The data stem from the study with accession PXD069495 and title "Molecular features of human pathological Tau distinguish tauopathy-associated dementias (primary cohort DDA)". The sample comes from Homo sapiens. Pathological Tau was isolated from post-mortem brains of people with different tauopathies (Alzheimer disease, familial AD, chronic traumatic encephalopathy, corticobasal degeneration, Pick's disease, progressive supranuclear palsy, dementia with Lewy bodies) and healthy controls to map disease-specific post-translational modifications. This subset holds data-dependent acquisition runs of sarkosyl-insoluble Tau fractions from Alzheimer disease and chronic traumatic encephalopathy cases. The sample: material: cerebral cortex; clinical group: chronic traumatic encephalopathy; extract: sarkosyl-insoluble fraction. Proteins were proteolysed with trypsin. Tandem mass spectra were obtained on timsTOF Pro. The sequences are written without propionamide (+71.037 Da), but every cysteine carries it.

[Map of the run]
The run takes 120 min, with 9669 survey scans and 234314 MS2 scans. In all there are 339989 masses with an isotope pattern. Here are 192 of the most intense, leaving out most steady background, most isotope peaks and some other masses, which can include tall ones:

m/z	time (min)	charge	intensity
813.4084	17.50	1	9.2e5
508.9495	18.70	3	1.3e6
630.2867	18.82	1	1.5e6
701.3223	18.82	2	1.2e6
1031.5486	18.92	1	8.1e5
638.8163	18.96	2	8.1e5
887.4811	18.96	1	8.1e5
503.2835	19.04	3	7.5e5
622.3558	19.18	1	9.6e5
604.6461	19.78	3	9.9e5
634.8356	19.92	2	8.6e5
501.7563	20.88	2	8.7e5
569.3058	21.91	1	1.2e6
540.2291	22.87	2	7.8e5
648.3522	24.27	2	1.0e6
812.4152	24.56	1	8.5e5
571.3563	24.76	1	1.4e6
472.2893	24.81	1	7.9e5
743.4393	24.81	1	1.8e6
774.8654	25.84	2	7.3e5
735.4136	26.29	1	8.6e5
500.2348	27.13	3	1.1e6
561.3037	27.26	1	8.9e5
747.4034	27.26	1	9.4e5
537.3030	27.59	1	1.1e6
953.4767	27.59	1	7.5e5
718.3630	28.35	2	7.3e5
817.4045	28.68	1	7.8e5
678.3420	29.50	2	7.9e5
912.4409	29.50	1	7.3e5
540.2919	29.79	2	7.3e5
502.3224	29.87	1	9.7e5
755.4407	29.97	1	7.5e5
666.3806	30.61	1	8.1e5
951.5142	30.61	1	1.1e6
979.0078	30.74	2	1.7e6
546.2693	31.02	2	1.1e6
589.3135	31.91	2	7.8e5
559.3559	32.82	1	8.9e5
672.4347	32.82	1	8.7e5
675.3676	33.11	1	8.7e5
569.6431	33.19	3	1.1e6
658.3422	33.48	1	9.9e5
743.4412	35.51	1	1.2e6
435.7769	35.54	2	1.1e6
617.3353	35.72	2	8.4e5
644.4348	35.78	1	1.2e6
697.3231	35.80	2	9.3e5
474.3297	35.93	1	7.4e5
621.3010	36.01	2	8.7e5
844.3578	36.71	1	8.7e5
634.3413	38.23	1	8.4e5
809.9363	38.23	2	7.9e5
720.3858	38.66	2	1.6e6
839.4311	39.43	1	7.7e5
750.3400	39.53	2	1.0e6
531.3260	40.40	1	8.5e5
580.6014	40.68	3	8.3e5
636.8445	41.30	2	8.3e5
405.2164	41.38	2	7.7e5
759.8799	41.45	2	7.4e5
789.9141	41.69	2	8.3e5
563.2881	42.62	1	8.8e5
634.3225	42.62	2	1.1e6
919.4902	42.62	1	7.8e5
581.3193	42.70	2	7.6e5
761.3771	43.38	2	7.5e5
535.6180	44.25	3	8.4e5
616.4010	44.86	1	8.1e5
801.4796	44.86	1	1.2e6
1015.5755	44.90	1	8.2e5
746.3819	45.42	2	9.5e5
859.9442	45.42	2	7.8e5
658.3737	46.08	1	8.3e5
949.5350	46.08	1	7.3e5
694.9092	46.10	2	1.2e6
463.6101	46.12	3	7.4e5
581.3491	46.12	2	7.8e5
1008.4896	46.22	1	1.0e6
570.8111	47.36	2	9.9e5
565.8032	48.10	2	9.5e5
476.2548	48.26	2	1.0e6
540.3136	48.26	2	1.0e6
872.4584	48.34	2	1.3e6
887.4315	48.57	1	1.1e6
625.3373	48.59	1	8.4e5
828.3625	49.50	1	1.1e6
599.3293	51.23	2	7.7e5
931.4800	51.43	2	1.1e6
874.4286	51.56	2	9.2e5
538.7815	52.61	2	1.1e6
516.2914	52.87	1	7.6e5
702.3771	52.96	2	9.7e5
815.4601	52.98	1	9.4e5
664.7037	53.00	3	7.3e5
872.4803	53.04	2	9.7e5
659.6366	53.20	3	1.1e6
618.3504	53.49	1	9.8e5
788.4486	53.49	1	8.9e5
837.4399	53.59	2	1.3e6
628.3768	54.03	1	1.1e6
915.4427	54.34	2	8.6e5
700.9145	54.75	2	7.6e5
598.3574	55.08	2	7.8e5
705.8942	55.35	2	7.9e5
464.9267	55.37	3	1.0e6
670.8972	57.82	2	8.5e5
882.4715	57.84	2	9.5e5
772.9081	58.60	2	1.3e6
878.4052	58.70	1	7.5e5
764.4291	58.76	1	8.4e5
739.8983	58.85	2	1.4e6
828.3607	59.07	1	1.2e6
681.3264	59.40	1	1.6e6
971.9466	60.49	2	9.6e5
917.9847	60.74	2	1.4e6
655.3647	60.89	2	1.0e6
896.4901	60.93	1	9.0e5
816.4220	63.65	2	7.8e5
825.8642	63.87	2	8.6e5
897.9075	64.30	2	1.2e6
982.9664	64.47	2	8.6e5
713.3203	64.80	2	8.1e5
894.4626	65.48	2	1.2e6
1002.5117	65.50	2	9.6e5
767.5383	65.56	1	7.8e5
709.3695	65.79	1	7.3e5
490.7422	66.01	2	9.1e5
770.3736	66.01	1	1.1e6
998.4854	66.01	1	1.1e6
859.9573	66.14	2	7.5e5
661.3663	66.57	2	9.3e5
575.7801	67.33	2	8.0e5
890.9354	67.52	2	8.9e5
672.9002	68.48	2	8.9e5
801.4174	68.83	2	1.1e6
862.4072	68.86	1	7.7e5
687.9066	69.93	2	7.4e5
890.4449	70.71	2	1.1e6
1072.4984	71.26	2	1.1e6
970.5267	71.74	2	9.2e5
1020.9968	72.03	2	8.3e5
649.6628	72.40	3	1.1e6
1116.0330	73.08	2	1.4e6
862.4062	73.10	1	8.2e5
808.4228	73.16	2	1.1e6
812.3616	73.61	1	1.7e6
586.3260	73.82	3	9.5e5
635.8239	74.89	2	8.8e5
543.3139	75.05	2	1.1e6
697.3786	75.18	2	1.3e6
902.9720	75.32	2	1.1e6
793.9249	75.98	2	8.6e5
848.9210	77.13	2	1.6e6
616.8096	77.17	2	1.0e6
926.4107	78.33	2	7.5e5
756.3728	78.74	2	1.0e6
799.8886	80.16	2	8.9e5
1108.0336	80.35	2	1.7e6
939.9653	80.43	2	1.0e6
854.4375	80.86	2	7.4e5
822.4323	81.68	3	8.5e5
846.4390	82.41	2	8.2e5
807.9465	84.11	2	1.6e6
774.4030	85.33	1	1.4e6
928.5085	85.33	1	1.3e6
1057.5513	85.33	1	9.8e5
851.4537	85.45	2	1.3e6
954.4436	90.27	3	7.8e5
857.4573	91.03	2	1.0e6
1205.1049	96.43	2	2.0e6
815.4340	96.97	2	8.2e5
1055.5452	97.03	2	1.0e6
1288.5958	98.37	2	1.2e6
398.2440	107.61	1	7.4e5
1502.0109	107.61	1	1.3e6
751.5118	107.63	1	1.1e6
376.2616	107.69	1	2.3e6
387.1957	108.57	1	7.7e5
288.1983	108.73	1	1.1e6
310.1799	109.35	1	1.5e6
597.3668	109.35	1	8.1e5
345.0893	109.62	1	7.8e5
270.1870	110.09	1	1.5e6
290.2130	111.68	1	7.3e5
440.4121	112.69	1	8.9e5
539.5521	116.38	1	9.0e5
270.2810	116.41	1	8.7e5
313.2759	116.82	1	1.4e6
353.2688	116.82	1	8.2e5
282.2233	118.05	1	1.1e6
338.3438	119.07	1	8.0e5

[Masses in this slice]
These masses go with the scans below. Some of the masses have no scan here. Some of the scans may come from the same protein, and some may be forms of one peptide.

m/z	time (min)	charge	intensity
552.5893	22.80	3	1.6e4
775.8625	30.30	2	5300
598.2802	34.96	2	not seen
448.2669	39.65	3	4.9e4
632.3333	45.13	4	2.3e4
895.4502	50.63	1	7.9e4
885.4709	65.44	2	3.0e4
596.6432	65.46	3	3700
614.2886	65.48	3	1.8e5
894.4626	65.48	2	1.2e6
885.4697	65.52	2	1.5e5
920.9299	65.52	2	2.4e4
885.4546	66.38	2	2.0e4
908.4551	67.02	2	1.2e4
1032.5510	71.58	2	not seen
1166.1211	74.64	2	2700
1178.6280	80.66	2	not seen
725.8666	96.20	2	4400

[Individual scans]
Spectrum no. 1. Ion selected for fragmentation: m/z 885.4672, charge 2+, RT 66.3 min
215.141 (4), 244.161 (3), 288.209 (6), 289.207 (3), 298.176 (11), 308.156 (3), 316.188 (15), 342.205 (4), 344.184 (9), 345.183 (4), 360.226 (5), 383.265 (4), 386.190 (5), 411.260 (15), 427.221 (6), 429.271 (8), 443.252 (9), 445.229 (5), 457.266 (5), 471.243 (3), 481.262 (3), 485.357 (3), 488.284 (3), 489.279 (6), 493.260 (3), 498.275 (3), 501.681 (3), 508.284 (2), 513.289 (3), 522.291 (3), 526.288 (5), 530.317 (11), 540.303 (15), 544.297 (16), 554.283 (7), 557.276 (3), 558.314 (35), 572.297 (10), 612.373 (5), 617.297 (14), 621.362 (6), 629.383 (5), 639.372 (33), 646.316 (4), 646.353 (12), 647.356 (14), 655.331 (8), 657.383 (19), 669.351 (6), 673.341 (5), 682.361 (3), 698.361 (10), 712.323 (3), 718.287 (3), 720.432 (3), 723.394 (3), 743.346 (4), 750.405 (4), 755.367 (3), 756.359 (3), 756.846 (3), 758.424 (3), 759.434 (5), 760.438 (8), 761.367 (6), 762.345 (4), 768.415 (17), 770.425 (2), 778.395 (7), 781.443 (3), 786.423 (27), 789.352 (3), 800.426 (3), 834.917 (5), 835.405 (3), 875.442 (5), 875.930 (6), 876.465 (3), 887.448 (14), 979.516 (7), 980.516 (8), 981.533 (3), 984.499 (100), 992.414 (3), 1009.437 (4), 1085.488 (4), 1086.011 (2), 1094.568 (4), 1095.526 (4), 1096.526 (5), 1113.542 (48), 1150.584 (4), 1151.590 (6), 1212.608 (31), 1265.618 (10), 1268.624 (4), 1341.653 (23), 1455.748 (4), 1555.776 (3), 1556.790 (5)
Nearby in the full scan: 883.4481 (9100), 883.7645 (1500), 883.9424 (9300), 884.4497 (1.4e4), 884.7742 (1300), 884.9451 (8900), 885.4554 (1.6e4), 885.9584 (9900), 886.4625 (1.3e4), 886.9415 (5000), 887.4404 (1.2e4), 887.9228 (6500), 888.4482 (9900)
Sequences that fit:
- TITLEVEPSDT[Dehydrated]IENVK [speculative, 35%]
- TITLEVEPSD[Dehydrated]TIENVK [speculative, 25%]
- TITLEVEPSDTIE[Dehydrated]NVK [speculative, 20%]
- TITLEVEPS[Dehydrated]DTIENVK [speculative, 10%]
The site of the modification is ambiguous.
Protein: Ubiquitin-ribosomal protein eS31 fusion protein (RPS27A, P62979) (or a close relative)
Peak annotations for the leading candidate: 360.226 -> y3 | 887.448 -> y8 | 984.499 -> y9 | 1113.542 -> y10 | 557.276 -> y10(2+) | 1212.608 -> y11 | 1341.653 -> y12 | 1555.776 -> y14 | 778.395 -> y14(2+) | 215.141 -> b2 | 316.188 -> b3 | 429.271 -> b4 | 558.314 -> b5 | 657.383 -> b6 | 786.423 -> b7 | 1095.526 -> y10-H2O | 1096.526 -> y10-NH3 | 298.176 -> b3-H2O | 411.260 -> b4-H2O | 540.303 -> b5-H2O | 639.372 -> b6-H2O | 768.415 -> b7-H2O | 530.317 -> a5 | 629.383 -> a6 | 876.465 -> p-H2O(2+) | 342.205 -> LEV internal | 344.184 -> TLE internal | 443.252 -> TLEV internal | 457.266 -> ITLE internal | 471.243 -> LEVE internal | 1556.790 -> y14+i

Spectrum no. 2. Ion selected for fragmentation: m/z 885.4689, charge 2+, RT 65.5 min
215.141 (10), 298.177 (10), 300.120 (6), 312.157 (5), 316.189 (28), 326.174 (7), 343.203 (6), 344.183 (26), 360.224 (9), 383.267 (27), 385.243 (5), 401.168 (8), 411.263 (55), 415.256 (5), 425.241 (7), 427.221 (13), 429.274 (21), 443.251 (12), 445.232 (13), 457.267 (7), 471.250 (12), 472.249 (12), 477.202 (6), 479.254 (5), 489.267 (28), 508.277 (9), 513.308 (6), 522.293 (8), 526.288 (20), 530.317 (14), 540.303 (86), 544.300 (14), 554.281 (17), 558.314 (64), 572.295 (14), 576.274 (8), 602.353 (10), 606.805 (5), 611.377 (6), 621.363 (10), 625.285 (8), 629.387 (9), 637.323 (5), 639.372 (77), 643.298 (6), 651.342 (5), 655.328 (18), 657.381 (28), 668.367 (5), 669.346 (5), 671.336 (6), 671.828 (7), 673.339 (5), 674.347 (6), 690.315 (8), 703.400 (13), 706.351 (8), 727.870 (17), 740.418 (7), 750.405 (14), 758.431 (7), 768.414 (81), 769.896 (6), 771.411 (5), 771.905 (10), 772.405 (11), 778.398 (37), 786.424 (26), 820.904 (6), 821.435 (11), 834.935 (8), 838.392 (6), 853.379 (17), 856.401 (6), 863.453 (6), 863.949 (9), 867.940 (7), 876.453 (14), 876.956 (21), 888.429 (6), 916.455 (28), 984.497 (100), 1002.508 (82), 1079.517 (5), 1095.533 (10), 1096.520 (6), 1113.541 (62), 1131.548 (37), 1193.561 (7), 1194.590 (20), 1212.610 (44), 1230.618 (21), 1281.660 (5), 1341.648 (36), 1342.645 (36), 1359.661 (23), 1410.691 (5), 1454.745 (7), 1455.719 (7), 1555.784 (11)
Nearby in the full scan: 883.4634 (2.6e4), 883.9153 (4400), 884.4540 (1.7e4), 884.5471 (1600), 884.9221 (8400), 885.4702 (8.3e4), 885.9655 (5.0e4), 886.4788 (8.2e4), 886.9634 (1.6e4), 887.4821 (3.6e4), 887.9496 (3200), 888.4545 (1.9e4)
Sequences that fit:
- TITLEVE[Dehydrated]PSDTIENVK [tentative, 50%]
- TITLEVEPS[Dehydrated]DTIENVK [speculative, 20%]
- TITLEVEPSD[Dehydrated]TIENVK [speculative, 15%]
The site of the modification is ambiguous.
Protein: Ubiquitin-ribosomal protein eS31 fusion protein (RPS27A, P62979) (or a close relative)
Peak annotations for the leading candidate: 360.224 -> y3 | 489.267 -> y4 | 602.353 -> y5 | 703.400 -> y6 | 1002.508 -> y9 | 1113.541 -> y10 | 1212.610 -> y11 | 606.805 -> y11(2+) | 1341.648 -> y12 | 671.336 -> y12(2+) | 1454.745 -> y13 | 727.870 -> y13(2+) | 1555.784 -> y14 | 778.398 -> y14(2+) | 834.935 -> y15(2+) | 215.141 -> b2 | 316.189 -> b3 | 429.274 -> b4 | 558.314 -> b5 | 657.381 -> b6 | 768.414 -> b7 | 1281.660 -> b12 | 1410.691 -> b13 | 343.203 -> y3-NH3 | 471.250 -> y4-H2O | 472.249 -> y4-NH3 | 888.429 -> y8-NH3 | 984.497 -> y9-H2O | 1095.533 -> y10-H2O | 1096.520 -> y10-NH3 | 1194.590 -> y11-H2O | 769.896 -> y14-NH3(2+) | 298.177 -> b3-H2O | 411.263 -> b4-H2O | 540.303 -> b5-H2O | 639.372 -> b6-H2O | 750.405 -> b7-H2O | 530.317 -> a5 | 629.387 -> a6 | 740.418 -> a7 | 876.453 -> p-H2O(2+) | 876.956 -> p-NH3(2+) | 300.120 -> PSD internal | 326.174 -> TLE-H2O internal | 344.183 -> TLE internal | 401.168 -> PSDT internal | 443.251 -> TLEV internal | 457.267 -> ITLE internal | 643.298 -> PSDTIE internal | 1342.645 -> y12+i

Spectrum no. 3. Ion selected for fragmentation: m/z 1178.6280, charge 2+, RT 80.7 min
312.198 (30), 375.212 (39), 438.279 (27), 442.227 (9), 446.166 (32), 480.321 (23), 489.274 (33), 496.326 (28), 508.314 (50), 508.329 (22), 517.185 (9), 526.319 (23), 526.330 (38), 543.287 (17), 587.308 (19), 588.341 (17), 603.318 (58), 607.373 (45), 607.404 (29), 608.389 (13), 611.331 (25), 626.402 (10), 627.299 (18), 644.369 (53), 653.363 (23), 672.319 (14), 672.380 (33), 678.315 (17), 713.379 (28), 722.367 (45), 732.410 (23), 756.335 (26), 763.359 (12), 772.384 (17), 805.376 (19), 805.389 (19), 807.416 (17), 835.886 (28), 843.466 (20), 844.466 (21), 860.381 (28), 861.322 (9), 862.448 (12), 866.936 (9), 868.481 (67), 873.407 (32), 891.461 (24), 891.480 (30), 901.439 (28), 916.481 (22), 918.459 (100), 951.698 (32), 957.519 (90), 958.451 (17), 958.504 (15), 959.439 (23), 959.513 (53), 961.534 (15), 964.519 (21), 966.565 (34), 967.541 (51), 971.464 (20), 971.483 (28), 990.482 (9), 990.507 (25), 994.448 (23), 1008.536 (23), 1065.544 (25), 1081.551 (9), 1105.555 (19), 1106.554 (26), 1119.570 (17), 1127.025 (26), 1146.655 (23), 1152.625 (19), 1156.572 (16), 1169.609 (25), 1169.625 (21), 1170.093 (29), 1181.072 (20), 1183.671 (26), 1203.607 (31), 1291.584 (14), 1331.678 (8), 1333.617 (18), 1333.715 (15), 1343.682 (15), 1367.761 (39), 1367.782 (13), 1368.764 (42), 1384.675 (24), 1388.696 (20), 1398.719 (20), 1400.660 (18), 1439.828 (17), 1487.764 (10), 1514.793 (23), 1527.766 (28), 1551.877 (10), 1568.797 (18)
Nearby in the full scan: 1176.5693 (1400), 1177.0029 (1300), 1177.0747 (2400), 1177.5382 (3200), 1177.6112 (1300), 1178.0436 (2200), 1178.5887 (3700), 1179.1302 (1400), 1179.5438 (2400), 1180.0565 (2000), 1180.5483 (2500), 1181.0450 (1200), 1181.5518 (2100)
Sequences that fit:
- LLQTM[Oxidation]SDLAPSNLLAQQEVLR [good, 90%]
Protein: Rho family-interacting cell polarization regulator 2 (RIPOR2, Q9Y4F9)
Peak annotations: 644.369 -> y5 | 843.466 -> y7 | 1183.671 -> y10 | 1367.761 -> y12 | 1551.877 -> y14 | 1065.544 -> y19(2+) | 603.318 -> b5 | 805.376 -> b7 | 918.459 -> b8 | 901.439 -> b8-NH3 | 971.483 -> b9-H2O | 1169.625 -> p-H2O(2+) | 844.466 -> y7+i | 1368.764 -> y12+i

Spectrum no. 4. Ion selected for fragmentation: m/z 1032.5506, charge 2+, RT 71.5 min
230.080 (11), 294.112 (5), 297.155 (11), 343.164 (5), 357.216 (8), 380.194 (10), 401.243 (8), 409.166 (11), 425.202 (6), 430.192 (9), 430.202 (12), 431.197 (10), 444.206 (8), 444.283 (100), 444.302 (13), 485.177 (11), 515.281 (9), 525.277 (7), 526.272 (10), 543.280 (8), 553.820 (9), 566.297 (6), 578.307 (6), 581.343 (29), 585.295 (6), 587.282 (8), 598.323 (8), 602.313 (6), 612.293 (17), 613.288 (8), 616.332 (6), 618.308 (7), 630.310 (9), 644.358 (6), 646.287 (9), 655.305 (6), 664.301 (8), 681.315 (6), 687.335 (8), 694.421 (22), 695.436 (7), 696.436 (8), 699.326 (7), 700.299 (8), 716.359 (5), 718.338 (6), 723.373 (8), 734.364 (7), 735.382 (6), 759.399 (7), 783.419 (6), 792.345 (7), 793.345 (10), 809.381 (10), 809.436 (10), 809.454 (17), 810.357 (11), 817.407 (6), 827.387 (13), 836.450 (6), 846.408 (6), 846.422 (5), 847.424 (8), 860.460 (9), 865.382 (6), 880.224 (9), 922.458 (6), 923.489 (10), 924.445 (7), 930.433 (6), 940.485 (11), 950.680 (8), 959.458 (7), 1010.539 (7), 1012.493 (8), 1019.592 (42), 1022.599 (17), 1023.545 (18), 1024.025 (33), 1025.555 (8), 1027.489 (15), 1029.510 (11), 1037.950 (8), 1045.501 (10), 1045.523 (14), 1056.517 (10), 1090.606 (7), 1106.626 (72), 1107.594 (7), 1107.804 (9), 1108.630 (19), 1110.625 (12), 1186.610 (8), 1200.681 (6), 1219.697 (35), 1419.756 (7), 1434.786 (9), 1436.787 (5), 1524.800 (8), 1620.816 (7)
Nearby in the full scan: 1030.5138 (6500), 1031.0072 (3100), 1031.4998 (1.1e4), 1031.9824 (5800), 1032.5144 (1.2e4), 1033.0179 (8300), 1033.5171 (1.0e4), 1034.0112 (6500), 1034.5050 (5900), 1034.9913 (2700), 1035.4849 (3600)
Sequences that fit:
- TVNDLSSQLSPLDLHPSLK [firm, 99%]
Protein: Utrophin (UTRN, P46939)
Peak annotations: 444.283 -> y4 | 581.343 -> y5 | 694.421 -> y6 | 809.454 -> y7 | 1019.592 -> y9 | 1106.626 -> y10 | 553.820 -> y10(2+) | 1219.697 -> y11 | 1434.786 -> y13 | 430.192 -> b4 | 543.280 -> b5 | 630.310 -> b6 | 1045.523 -> b10 | 1620.816 -> b15 | 923.489 -> y17-H2O(2+) | 297.155 -> b3-H2O | 612.293 -> b6-H2O | 613.288 -> b6-NH3 | 699.326 -> b7-H2O | 827.387 -> b8-H2O | 940.485 -> b9-H2O | 1027.489 -> b10-H2O | 515.281 -> a5 | 602.313 -> a6 | 1023.545 -> p-H2O(2+) | 1024.025 -> p-NH3(2+) | 230.080 -> ND internal | 343.164 -> NDL internal

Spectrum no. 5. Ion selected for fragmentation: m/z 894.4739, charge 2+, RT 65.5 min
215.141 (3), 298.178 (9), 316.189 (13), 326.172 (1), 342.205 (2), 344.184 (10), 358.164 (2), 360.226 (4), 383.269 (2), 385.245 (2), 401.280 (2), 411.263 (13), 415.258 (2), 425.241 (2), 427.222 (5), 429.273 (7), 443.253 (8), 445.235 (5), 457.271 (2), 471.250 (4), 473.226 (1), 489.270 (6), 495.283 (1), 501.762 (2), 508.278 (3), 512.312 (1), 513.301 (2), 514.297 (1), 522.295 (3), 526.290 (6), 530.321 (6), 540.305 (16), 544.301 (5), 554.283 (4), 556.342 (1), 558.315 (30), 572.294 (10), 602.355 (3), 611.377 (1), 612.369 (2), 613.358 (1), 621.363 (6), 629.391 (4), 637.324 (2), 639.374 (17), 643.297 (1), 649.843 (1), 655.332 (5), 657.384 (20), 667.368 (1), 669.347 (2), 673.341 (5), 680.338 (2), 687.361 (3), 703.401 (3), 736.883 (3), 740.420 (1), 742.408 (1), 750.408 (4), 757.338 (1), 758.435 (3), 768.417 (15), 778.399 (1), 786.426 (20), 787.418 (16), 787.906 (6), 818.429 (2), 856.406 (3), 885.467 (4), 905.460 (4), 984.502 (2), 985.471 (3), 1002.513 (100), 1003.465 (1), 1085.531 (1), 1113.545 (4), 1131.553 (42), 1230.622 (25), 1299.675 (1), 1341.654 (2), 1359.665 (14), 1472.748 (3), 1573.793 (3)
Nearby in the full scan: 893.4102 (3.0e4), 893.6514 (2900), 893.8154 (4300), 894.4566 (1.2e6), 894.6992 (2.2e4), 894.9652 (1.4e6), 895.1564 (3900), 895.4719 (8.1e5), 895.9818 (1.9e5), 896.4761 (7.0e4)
Sequences that fit:
- TITLEVEPSDTIENVK [firm, 99%]
Protein: Ubiquitin-ribosomal protein eS31 fusion protein (RPS27A, P62979) (or a close relative)
Peak annotations: 360.226 -> y3 | 489.270 -> y4 | 602.355 -> y5 | 703.401 -> y6 | 818.429 -> y7 | 905.460 -> y8 | 1002.513 -> y9 | 501.762 -> y9(2+) | 1131.553 -> y10 | 1230.622 -> y11 | 1359.665 -> y12 | 680.338 -> y12(2+) | 1472.748 -> y13 | 736.883 -> y13(2+) | 1573.793 -> y14 | 215.141 -> b2 | 316.189 -> b3 | 429.273 -> b4 | 558.315 -> b5 | 657.384 -> b6 | 786.426 -> b7 | 1085.531 -> b10 | 1299.675 -> b12 | 471.250 -> y4-H2O | 984.502 -> y9-H2O | 985.471 -> y9-NH3 | 1113.545 -> y10-H2O | 1341.654 -> y12-H2O | 778.399 -> y14-H2O(2+) | 298.178 -> b3-H2O | 411.263 -> b4-H2O | 540.305 -> b5-H2O | 639.374 -> b6-H2O | 768.417 -> b7-H2O | 401.280 -> a4 | 530.321 -> a5 | 629.391 -> a6 | 758.435 -> a7 | 885.467 -> p-H2O(2+) | 326.172 -> VEP internal | 342.205 -> LEV internal | 344.184 -> TLE internal | 358.164 -> EVE internal | 443.253 -> TLEV internal | 457.271 -> ITLE internal | 643.297 -> PSDTIE internal

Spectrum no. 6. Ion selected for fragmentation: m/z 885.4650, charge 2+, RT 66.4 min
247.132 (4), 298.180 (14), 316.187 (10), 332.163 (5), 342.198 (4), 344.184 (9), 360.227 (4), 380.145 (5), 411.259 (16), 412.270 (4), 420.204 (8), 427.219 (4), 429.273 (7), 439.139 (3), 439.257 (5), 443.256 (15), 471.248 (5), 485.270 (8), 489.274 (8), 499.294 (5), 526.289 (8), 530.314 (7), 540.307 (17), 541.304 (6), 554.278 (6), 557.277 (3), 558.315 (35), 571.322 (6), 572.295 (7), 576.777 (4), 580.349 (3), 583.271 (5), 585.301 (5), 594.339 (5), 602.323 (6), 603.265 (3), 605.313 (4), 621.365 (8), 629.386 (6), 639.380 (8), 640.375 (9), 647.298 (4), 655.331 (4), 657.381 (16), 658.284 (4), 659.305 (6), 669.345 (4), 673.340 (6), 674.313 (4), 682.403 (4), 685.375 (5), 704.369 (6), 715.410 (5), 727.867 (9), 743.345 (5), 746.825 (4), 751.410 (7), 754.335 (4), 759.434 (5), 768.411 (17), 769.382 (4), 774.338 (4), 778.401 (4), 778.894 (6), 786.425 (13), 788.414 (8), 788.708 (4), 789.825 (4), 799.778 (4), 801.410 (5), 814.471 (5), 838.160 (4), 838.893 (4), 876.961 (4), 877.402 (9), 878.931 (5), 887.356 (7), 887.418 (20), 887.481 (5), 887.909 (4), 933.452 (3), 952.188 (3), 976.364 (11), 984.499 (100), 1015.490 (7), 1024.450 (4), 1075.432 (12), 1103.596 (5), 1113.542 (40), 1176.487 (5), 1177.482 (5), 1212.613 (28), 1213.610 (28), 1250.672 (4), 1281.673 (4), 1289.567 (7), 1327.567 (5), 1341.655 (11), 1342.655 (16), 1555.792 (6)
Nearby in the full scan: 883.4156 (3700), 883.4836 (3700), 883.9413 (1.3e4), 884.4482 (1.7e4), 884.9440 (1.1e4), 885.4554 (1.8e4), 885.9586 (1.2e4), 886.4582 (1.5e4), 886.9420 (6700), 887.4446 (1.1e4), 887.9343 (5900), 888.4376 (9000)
Sequences that fit:
- TITLEVEPSDT[Dehydrated]IENVK [speculative, 35%]
- TITLEVEPS[Dehydrated]DTIENVK [speculative, 25%]
- TITLEVEPSD[Dehydrated]TIENVK [speculative, 20%]
- TITLEVEPSDTIE[Dehydrated]NVK [speculative, 5%]
The site of the modification is ambiguous.
Protein: Ubiquitin-ribosomal protein eS31 fusion protein (RPS27A, P62979) (or a close relative)
Peak annotations for the leading candidate: 360.227 -> y3 | 489.274 -> y4 | 984.499 -> y9 | 1113.542 -> y10 | 557.277 -> y10(2+) | 1212.613 -> y11 | 1341.655 -> y12 | 727.867 -> y13(2+) | 1555.792 -> y14 | 778.401 -> y14(2+) | 316.187 -> b3 | 429.273 -> b4 | 558.315 -> b5 | 657.381 -> b6 | 786.425 -> b7 | 1281.673 -> b12 | 769.382 -> y14-H2O(2+) | 298.180 -> b3-H2O | 411.259 -> b4-H2O | 540.307 -> b5-H2O | 639.380 -> b6-H2O | 768.411 -> b7-H2O | 629.386 -> a6 | 876.961 -> p-NH3(2+) | 344.184 -> TLE internal | 471.248 -> LEVE internal | 1213.610 -> y11+i | 1342.655 -> y12+i

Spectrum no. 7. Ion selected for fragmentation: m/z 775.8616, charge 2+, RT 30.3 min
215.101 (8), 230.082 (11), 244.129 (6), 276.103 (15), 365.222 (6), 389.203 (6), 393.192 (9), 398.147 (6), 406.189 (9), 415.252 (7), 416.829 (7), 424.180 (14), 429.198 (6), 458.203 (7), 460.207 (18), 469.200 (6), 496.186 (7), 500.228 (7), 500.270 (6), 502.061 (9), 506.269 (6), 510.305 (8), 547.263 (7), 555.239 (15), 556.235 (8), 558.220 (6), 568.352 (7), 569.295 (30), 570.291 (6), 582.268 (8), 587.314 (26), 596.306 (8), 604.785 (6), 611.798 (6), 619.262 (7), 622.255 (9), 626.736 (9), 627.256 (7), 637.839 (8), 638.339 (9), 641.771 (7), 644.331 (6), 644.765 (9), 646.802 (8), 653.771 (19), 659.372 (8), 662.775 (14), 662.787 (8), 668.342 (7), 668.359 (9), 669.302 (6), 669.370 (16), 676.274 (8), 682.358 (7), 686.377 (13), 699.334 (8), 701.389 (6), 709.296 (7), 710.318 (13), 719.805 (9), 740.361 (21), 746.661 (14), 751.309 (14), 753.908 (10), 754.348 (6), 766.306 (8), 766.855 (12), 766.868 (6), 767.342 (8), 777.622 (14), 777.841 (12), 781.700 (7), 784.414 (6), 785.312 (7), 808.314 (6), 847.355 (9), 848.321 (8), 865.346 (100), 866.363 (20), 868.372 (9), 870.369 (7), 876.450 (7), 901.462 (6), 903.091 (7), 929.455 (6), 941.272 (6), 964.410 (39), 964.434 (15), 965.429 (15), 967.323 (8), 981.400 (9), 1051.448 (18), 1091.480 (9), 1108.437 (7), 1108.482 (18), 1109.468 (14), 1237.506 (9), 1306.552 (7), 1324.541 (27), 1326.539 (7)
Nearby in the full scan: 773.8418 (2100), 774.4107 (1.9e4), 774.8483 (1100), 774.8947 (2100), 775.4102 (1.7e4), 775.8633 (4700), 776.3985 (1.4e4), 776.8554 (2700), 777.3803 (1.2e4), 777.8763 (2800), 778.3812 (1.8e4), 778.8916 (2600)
Sequences that fit:
- LLSEGSVGGESEGCR [firm, 99%]
Protein: Rho family-interacting cell polarization regulator 2 (RIPOR2, Q9Y4F9)
Peak annotations: 406.189 -> y3 | 622.255 -> y5 | 751.309 -> y6 | 808.314 -> y7 | 865.346 -> y8 | 964.410 -> y9 | 1051.448 -> y10 | 1108.482 -> y11 | 1237.506 -> y12 | 619.262 -> y12(2+) | 1324.541 -> y13 | 662.775 -> y13(2+) | 500.270 -> b5 | 587.314 -> b6 | 686.377 -> b7 | 929.455 -> b10 | 848.321 -> y8-NH3 | 1306.552 -> y13-H2O | 653.771 -> y13-H2O(2+) | 710.318 -> y14-H2O(2+) | 569.295 -> b6-H2O | 668.359 -> b7-H2O | 901.462 -> a10 | 766.855 -> p-H2O(2+) | 767.342 -> p-NH3(2+) | 244.129 -> GSV internal

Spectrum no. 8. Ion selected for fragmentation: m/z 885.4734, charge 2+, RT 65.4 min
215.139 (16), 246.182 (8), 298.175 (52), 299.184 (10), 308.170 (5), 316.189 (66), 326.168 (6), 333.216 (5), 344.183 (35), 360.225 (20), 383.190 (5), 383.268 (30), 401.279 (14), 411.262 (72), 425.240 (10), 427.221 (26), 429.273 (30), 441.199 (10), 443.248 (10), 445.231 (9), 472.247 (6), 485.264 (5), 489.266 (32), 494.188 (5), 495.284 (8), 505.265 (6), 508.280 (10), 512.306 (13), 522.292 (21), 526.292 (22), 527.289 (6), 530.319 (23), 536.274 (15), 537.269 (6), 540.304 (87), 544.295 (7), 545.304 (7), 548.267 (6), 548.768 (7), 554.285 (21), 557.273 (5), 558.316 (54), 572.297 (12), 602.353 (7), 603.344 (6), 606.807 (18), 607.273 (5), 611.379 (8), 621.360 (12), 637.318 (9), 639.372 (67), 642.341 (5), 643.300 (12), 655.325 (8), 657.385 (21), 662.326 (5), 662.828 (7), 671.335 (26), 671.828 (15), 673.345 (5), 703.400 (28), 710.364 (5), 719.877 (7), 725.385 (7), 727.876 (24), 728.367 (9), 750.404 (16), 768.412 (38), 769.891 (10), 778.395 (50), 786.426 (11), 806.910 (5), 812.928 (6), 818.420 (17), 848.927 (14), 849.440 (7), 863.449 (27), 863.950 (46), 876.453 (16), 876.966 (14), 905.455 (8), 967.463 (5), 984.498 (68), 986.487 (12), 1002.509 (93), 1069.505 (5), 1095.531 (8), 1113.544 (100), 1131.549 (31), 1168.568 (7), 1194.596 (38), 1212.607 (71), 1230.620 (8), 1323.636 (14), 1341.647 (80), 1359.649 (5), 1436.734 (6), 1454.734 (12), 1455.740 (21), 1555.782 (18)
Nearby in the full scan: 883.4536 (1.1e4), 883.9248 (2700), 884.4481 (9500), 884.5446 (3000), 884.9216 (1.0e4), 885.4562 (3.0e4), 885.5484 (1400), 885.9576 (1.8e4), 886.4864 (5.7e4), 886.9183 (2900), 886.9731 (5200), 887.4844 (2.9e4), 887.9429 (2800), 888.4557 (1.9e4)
Against scan 5, the neutral mass is about 18.00 Da lighter. The peaks in common include that scan's b6, y3, y4, y5, y6, y7, y8 and y9. Shifted by that mass, divided by the ion's charge: scan 5's b7 to 768.412, y10 to 1113.544, y11 to 1212.607, y12 to 1341.647, y12(2+) to 671.335.
Sequences that fit:
- TITLEVE[Dehydrated]PSDTIENVK [fair, 80%]
- other [speculative, 20%]
Protein: Ubiquitin-ribosomal protein eS31 fusion protein (RPS27A, P62979) (or a close relative), if the peptide is right
Peak annotations: 246.182 -> y2 | 360.225 -> y3 | 489.266 -> y4 | 602.353 -> y5 | 703.400 -> y6 | 818.420 -> y7 | 905.455 -> y8 | 1002.509 -> y9 | 1113.544 -> y10 | 557.273 -> y10(2+) | 1212.607 -> y11 | 606.807 -> y11(2+) | 1341.647 -> y12 | 671.335 -> y12(2+) | 1454.734 -> y13 | 727.876 -> y13(2+) | 1555.782 -> y14 | 778.395 -> y14(2+) | 215.139 -> b2 | 316.189 -> b3 | 429.273 -> b4 | 558.316 -> b5 | 657.385 -> b6 | 768.412 -> b7 | 1168.568 -> b11 | 472.247 -> y4-NH3 | 984.498 -> y9-H2O | 1095.531 -> y10-H2O | 548.267 -> y10-H2O(2+) | 548.768 -> y10-NH3(2+) | 1194.596 -> y11-H2O | 1323.636 -> y12-H2O | 662.326 -> y12-H2O(2+) | 662.828 -> y12-NH3(2+) | 1436.734 -> y13-H2O | 769.891 -> y14-NH3(2+) | 298.175 -> b3-H2O | 411.262 -> b4-H2O | 540.304 -> b5-H2O | 639.372 -> b6-H2O | 750.404 -> b7-H2O | 530.319 -> a5 | 876.453 -> p-H2O(2+) | 326.168 -> TLE-H2O internal | 344.183 -> TLE internal | 443.248 -> TLEV internal | 1455.740 -> y13+i

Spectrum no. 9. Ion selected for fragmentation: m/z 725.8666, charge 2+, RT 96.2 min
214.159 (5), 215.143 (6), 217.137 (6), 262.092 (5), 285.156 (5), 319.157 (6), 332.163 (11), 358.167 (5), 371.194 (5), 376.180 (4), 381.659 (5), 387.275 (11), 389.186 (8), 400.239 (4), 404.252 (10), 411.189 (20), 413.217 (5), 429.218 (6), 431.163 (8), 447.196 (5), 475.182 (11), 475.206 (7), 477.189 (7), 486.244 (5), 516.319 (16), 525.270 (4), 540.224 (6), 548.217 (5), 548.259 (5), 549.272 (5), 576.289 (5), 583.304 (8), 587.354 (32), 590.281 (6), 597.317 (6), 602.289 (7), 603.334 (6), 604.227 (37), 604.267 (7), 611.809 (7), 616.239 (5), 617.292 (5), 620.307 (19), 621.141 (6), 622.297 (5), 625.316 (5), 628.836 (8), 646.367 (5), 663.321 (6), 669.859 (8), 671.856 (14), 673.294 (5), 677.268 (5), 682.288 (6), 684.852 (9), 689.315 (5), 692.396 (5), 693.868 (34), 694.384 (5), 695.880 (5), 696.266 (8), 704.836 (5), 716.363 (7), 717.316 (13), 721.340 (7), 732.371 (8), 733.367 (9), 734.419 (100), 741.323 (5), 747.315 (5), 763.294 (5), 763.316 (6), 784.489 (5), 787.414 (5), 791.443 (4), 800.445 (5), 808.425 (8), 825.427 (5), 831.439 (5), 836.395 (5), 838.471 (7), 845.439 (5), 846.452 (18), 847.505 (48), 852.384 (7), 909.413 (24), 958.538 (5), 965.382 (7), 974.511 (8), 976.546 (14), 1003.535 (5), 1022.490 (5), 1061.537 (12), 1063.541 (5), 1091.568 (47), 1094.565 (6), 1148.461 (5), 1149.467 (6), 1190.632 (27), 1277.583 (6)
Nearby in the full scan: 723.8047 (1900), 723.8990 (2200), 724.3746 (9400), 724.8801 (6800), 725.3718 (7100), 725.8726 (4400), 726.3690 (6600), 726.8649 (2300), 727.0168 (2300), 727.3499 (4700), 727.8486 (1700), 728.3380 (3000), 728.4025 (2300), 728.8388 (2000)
Sequences that fit:
- [Delta:H(2)C(2)]-SM[Oxidation]VDELFAEIVR [good, 90%]
Protein: Ras-related protein Rap-2c (RAP2C, Q9Y3L5)
Peak annotations: 387.275 -> y3 | 516.319 -> y4 | 587.354 -> y5 | 734.419 -> y6 | 847.505 -> y7 | 976.546 -> y8 | 1091.568 -> y9 | 1190.632 -> y10 | 475.182 -> b4 | 604.227 -> b5 | 717.316 -> b6 | 958.538 -> y8-H2O | 411.189 -> b4-CH4SO | 332.163 -> a3 | 689.315 -> a6 | 693.868 -> p-CH4SO(2+)

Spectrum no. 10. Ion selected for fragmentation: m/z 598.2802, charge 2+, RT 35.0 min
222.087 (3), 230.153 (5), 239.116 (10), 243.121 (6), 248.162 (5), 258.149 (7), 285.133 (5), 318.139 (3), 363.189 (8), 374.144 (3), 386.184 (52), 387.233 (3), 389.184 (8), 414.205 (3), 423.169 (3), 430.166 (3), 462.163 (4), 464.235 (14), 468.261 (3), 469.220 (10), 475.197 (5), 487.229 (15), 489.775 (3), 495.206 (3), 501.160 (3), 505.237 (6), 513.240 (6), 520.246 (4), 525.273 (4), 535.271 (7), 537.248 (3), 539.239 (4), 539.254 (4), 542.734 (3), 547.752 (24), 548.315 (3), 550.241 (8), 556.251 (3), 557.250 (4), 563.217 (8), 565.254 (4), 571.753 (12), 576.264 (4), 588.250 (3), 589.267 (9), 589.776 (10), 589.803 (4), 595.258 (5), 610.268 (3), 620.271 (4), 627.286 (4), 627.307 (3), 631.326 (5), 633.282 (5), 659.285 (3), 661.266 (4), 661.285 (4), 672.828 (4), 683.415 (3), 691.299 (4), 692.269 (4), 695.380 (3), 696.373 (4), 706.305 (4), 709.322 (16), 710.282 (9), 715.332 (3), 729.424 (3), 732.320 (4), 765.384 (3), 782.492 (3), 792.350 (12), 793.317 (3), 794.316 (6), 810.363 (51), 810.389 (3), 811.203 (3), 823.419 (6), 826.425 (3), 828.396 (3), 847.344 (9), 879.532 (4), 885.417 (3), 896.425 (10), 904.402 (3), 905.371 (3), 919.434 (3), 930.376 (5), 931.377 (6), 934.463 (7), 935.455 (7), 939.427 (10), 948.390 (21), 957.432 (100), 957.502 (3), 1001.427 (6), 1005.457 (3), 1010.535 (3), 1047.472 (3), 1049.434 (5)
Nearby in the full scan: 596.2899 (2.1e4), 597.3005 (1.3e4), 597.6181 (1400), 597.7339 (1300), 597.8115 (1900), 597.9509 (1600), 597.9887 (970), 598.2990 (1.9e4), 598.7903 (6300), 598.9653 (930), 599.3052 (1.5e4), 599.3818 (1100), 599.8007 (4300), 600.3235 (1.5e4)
Sequences that fit: not identified

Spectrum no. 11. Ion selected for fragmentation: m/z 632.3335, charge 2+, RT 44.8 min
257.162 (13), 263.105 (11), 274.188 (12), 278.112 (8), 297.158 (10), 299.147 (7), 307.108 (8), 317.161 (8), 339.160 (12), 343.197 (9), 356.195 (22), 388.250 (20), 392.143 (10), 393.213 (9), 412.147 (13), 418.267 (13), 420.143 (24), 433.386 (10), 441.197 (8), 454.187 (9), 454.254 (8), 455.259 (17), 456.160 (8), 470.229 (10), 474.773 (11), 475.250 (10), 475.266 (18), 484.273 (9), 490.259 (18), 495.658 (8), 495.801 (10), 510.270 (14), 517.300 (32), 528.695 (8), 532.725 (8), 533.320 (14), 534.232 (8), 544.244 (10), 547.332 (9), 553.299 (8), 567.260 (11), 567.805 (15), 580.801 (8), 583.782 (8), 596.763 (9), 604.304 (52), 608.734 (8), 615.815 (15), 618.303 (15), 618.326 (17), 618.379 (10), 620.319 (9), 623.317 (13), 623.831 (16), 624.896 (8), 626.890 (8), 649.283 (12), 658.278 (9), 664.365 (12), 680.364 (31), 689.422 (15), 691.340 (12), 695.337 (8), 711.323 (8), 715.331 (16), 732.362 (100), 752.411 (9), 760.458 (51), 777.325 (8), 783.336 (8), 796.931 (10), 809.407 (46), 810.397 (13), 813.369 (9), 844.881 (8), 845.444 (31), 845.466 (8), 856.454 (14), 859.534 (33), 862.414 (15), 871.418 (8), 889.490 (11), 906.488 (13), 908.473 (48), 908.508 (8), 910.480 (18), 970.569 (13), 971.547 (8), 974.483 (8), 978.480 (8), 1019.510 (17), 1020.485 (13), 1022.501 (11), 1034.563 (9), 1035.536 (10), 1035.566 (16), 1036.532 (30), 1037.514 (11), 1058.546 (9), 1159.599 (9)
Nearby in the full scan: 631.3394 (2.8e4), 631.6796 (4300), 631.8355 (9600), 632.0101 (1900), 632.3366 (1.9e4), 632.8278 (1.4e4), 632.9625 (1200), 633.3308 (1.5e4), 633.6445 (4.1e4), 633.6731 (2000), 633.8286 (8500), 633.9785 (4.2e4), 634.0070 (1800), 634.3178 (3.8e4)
Sequences that fit:
- NLQVEYEQLK [firm, 99%]
Protein: Utrophin (UTRN, P46939)
Peak annotations: 517.300 -> y4 | 680.364 -> y5 | 809.407 -> y6 | 908.473 -> y7 | 1036.532 -> y8 | 356.195 -> b3 | 455.259 -> b4 | 1019.510 -> y8-NH3

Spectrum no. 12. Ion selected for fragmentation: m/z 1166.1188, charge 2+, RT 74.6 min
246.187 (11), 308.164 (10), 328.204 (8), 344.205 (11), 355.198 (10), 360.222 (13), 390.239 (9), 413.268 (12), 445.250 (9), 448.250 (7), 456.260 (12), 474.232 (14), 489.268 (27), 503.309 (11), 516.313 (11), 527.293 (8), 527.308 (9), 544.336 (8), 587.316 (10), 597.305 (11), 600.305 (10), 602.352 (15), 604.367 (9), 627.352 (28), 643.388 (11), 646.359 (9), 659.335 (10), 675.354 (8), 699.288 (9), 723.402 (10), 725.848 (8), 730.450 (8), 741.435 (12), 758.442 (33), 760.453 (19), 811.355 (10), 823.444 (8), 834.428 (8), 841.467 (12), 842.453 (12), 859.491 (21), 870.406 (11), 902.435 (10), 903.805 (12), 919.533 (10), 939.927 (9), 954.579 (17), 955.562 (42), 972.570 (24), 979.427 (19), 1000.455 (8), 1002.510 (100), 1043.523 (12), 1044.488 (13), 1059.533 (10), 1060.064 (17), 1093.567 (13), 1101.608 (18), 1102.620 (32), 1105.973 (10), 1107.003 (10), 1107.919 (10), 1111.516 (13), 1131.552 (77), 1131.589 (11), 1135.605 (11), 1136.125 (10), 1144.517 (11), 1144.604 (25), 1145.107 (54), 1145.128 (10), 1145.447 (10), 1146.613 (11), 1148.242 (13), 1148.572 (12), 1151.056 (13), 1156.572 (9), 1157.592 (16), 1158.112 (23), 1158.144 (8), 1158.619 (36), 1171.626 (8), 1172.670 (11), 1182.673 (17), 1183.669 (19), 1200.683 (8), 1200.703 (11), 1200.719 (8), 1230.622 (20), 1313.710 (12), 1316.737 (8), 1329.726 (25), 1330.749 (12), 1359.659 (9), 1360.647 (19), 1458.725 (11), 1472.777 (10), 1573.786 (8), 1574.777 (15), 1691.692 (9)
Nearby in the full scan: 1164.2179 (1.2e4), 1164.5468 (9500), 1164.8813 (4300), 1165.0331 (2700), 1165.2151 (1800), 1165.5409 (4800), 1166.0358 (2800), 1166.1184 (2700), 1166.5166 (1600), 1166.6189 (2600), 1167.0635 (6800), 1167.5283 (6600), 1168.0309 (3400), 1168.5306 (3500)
Relative to scan 5, this peptide measures about 543.29 Da heavier. Shared peaks include that scan's y3, y4, y5, y9, y10, y11, y12 and y14. Shifted by that mass: scan 5's b2 to 758.442 (b7 here), b3 to 859.491 (b8 here), b4 to 972.570 (b9 here), b5 to 1101.608 (b10 here), b6 to 1200.683 (b11 here).
Sequences that fit:
- [Carbamyl]-TLTGKTITLEVEPSDTIENVK [fair, 70%]
- other [speculative, 30%]
Protein: Ubiquitin-ribosomal protein eS31 fusion protein (RPS27A, P62979) (or a close relative), if the peptide is right
Peak annotations: 360.222 -> y3 | 489.268 -> y4 | 602.352 -> y5 | 1002.510 -> y9 | 1131.552 -> y10 | 1230.622 -> y11 | 1359.659 -> y12 | 1573.786 -> y14 | 758.442 -> b7 | 859.491 -> b8 | 972.570 -> b9 | 1101.608 -> b10 | 1200.683 -> b11 | 1329.726 -> b12 | 1043.523 -> b19(2+) | 627.352 -> b6-H2O | 841.467 -> b8-H2O | 842.453 -> b8-NH3 | 954.579 -> b9-H2O | 955.562 -> b9-NH3 | 1182.673 -> b11-H2O | 1183.669 -> b11-NH3 | 730.450 -> a7 | 1157.592 -> p-NH3(2+) | 1574.777 -> y14+i

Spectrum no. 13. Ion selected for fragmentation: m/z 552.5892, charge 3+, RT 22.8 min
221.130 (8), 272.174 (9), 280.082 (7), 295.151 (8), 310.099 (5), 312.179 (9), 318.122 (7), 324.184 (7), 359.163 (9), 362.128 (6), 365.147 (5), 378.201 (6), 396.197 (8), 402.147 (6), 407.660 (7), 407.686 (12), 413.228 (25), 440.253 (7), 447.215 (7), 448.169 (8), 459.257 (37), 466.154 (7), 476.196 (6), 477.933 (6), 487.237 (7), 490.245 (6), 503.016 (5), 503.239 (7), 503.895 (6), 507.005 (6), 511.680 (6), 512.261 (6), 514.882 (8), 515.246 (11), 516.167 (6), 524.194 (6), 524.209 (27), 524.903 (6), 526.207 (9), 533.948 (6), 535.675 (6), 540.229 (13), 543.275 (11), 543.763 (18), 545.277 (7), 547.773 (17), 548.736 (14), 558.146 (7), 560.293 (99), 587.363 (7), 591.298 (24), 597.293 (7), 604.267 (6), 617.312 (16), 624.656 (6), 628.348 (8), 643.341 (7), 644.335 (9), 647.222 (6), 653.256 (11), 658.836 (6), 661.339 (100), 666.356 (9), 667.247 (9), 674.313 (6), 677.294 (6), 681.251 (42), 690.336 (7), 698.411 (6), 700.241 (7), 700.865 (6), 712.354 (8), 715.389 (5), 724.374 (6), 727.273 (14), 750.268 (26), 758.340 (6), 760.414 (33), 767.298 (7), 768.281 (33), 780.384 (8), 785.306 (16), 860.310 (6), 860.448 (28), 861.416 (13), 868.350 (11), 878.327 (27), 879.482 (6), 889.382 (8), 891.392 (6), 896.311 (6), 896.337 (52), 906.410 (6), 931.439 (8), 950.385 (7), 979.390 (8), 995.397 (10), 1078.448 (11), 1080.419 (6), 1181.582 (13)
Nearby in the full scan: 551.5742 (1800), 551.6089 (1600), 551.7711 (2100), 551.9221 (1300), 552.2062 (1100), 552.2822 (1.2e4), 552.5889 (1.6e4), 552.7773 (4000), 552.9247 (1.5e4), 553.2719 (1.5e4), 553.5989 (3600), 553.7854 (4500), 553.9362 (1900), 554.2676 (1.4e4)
Sequences that fit: unidentified

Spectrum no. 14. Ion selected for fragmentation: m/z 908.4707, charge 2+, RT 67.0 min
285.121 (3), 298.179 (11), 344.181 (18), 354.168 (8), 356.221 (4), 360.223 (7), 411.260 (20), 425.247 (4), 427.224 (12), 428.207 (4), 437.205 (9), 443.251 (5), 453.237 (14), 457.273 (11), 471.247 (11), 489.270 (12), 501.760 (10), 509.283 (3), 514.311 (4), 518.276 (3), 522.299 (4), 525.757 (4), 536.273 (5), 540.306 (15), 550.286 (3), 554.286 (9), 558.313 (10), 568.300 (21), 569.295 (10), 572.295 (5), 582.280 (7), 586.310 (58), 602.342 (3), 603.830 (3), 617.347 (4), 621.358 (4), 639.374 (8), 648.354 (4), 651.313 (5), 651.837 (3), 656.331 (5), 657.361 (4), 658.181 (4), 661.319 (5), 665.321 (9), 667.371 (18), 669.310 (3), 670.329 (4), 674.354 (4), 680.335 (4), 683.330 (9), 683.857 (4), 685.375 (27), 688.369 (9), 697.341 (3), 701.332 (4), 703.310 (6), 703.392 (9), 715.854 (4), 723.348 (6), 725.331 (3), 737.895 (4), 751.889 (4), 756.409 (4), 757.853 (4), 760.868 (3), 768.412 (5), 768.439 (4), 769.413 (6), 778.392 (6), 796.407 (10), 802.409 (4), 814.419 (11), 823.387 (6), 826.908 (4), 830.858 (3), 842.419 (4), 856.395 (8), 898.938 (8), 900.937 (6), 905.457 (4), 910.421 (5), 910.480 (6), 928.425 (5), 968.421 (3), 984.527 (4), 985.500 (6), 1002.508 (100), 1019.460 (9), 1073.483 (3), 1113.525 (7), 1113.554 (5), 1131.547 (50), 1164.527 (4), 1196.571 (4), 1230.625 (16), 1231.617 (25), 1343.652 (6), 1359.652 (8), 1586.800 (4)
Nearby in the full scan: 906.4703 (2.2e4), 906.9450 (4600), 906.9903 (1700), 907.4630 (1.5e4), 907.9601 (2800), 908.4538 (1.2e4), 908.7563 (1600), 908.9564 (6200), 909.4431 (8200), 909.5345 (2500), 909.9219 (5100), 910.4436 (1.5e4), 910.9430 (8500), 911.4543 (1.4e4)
Compared with scan 5, the neutral mass is about 27.99 Da heavier. Recurring here: scan 5's y6, y8, y9, y9(2+), y10, y11, y12 and y12(2+). Shifted by that mass: that scan's b3 to 344.181, b4 to 457.273, b5 to 586.310, b6 to 685.375, b7 to 814.419.
Sequences that fit:
- [Formyl]-TITLEVEPSDTIENVK [fair, 75%]
- other [speculative, 25%]
Protein: Ubiquitin-ribosomal protein eS31 fusion protein (RPS27A, P62979) (or a close relative), if the peptide is right
Peak annotations: 360.223 -> y3 | 489.270 -> y4 | 602.342 -> y5 | 703.392 -> y6 | 905.457 -> y8 | 453.237 -> y8(2+) | 1002.508 -> y9 | 501.760 -> y9(2+) | 1131.547 -> y10 | 1230.625 -> y11 | 1359.652 -> y12 | 680.335 -> y12(2+) | 344.181 -> b3 | 457.273 -> b4 | 586.310 -> b5 | 685.375 -> b6 | 814.419 -> b7 | 1113.525 -> b10 | 471.247 -> y4-H2O | 985.500 -> y9-NH3 | 1113.554 -> y10-H2O | 778.392 -> y14-H2O(2+) | 568.300 -> b5-H2O | 667.371 -> b6-H2O | 796.407 -> b7-H2O | 1196.571 -> b11-H2O | 558.313 -> a5 | 443.251 -> TLEV internal

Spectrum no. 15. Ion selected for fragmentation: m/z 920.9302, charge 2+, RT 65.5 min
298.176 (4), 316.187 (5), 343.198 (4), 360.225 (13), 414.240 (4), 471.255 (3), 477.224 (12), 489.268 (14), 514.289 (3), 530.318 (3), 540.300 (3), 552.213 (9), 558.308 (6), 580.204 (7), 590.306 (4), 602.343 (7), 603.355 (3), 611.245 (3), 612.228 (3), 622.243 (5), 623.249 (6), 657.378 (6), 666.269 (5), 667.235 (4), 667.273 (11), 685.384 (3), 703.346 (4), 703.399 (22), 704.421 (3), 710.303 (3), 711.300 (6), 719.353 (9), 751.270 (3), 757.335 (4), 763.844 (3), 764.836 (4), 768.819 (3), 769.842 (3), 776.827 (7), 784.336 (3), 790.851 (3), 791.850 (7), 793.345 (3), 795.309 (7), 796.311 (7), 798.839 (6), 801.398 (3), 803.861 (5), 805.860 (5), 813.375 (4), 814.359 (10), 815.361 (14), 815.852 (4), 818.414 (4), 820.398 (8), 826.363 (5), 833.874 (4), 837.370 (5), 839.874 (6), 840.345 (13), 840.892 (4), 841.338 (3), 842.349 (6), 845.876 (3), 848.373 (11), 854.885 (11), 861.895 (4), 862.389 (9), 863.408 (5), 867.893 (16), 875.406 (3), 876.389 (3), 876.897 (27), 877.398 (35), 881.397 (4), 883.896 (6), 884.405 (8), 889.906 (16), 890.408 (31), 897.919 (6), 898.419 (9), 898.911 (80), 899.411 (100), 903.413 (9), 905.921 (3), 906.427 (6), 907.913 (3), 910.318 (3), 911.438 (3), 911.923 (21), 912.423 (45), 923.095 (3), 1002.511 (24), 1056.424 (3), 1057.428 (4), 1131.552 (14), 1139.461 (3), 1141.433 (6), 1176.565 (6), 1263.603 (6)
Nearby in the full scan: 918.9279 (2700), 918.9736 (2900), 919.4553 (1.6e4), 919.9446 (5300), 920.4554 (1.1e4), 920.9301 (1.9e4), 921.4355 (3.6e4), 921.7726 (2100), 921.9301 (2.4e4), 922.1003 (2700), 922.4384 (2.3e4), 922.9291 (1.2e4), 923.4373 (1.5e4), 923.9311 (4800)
Against scan 5, this peptide measures about 52.91 Da heavier. The peaks in common include that scan's b3, y3, y4, y6, y9 and y10.
Sequences that fit:
- TITLEVEPSDTIENVK with an iron(III) ion in place of three protons (+52.911 Da) (unlocalised) [good, 90%]
Protein: Ubiquitin-ribosomal protein eS31 fusion protein (RPS27A, P62979) (or a close relative)
Peak annotations: 360.225 -> y3 | 489.268 -> y4 | 703.399 -> y6 | 1002.511 -> y9 | 1131.552 -> y10 | 316.187 -> b3 | 343.198 -> y3-NH3 | 471.255 -> y4-H2O | 685.384 -> y6-H2O | 801.398 -> y7-NH3 | 861.895 -> y15-NH3(2+) | 298.176 -> b3-H2O | 911.923 -> p-H2O(2+) | 912.423 -> p-H2O(2+)+i

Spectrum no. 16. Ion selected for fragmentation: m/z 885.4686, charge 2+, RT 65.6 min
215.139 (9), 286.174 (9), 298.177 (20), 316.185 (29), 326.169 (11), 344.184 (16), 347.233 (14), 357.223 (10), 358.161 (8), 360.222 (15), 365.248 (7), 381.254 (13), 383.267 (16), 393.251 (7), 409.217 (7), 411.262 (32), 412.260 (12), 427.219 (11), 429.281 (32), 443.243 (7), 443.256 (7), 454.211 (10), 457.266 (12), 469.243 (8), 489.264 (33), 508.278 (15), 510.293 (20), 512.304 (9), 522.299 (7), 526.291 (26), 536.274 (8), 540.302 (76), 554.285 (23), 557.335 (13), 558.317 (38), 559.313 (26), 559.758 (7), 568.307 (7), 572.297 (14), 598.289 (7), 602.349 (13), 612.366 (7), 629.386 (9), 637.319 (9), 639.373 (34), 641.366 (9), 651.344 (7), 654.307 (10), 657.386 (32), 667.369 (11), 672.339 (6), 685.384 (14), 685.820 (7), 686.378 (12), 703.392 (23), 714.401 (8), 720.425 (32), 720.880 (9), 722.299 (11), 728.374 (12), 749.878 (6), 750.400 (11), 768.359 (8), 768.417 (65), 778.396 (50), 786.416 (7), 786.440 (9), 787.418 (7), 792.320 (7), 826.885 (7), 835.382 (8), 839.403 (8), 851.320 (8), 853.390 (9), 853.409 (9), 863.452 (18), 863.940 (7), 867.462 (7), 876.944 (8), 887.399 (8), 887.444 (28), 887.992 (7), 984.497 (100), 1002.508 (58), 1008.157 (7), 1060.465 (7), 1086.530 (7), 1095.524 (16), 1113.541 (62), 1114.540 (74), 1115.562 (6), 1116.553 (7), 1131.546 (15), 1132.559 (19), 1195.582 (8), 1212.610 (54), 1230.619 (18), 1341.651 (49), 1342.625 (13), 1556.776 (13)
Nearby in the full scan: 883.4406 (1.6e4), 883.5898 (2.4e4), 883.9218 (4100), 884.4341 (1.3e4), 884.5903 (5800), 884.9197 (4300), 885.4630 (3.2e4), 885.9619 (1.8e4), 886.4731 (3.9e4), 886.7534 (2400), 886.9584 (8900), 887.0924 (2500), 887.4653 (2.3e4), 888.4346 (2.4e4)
Sequences that fit:
- TITLEVEPSDT[Dehydrated]IENVK [speculative, 35%]
- TITLEVE[Dehydrated]PSDTIENVK [speculative, 20%]
- TITLEVEPS[Dehydrated]DTIENVK [speculative, 20%]
- TITLEVEPSD[Dehydrated]TIENVK [speculative, 15%]
The site of the modification is ambiguous.
Protein: Ubiquitin-ribosomal protein eS31 fusion protein (RPS27A, P62979) (or a close relative)
Peak annotations for the leading candidate: 360.222 -> y3 | 489.264 -> y4 | 602.349 -> y5 | 685.384 -> y6 | 887.444 -> y8 | 984.497 -> y9 | 1113.541 -> y10 | 1212.610 -> y11 | 1341.651 -> y12 | 778.396 -> y14(2+) | 215.139 -> b2 | 316.185 -> b3 | 558.317 -> b5 | 657.386 -> b6 | 786.416 -> b7 | 667.369 -> y6-H2O | 1095.524 -> y10-H2O | 1195.582 -> y11-NH3 | 598.289 -> y11-NH3(2+) | 298.177 -> b3-H2O | 411.262 -> b4-H2O | 540.302 -> b5-H2O | 639.373 -> b6-H2O | 768.417 -> b7-H2O | 629.386 -> a6 | 876.944 -> p-NH3(2+) | 326.169 -> VEP internal | 344.184 -> TLE internal | 358.161 -> EVE internal | 457.266 -> ITLE internal | 1114.540 -> y10+i

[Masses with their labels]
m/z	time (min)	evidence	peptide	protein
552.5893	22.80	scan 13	unlabelled	-
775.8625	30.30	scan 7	LLSEGSVGGESEGCR	RIPOR2
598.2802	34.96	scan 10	unlabelled	-
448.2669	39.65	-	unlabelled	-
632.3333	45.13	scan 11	NLQVEYEQLK	UTRN
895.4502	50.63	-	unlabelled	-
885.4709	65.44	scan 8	TITLEVE[Dehydrated]PSDTIENVK (uncertain)	RPS27A (or a close relative), if the peptide is right
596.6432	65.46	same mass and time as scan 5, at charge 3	TITLEVEPSDTIENVK	RPS27A (or a close relative)
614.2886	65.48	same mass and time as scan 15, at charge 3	TITLEVEPSDTIENVK with an iron(III) ion in place of three protons (+52.911 Da) (unlocalised)	RPS27A (or a close relative)
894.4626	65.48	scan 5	TITLEVEPSDTIENVK	RPS27A (or a close relative)
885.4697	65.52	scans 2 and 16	TITLEVE[Dehydrated]PSDTIENVK (site uncertain)	RPS27A (or a close relative)
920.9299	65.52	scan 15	TITLEVEPSDTIENVK plus an iron(III) ion in place of three protons (+52.911 Da), site not determined	RPS27A (or a close relative)
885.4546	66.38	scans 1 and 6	TITLEVEPSDT[Dehydrated]IENVK (site uncertain)	RPS27A (or a close relative)
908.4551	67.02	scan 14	[Formyl]-TITLEVEPSDTIENVK (uncertain)	RPS27A (or a close relative), if the peptide is right
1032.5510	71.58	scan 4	TVNDLSSQLSPLDLHPSLK	UTRN
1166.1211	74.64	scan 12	[Carbamyl]-TLTGKTITLEVEPSDTIENVK (uncertain)	RPS27A (or a close relative), if the peptide is right
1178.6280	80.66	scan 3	LLQTM[Oxidation]SDLAPSNLLAQQEVLR	RIPOR2
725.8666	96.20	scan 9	[Delta:H(2)C(2)]-SM[Oxidation]VDELFAEIVR	RAP2C

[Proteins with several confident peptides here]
- Scans 3 and 7: 2 peptides of Rho family-interacting cell polarization regulator 2 (RIPOR2, Q9Y4F9). These scans cover residues 583-597 and 924-944 of its 1068 residues.
- Scans 4 and 11: 2 peptides of Utrophin (UTRN, P46939). These scans cover residues 2751-2769 and 3276-3285 of its 3433 residues.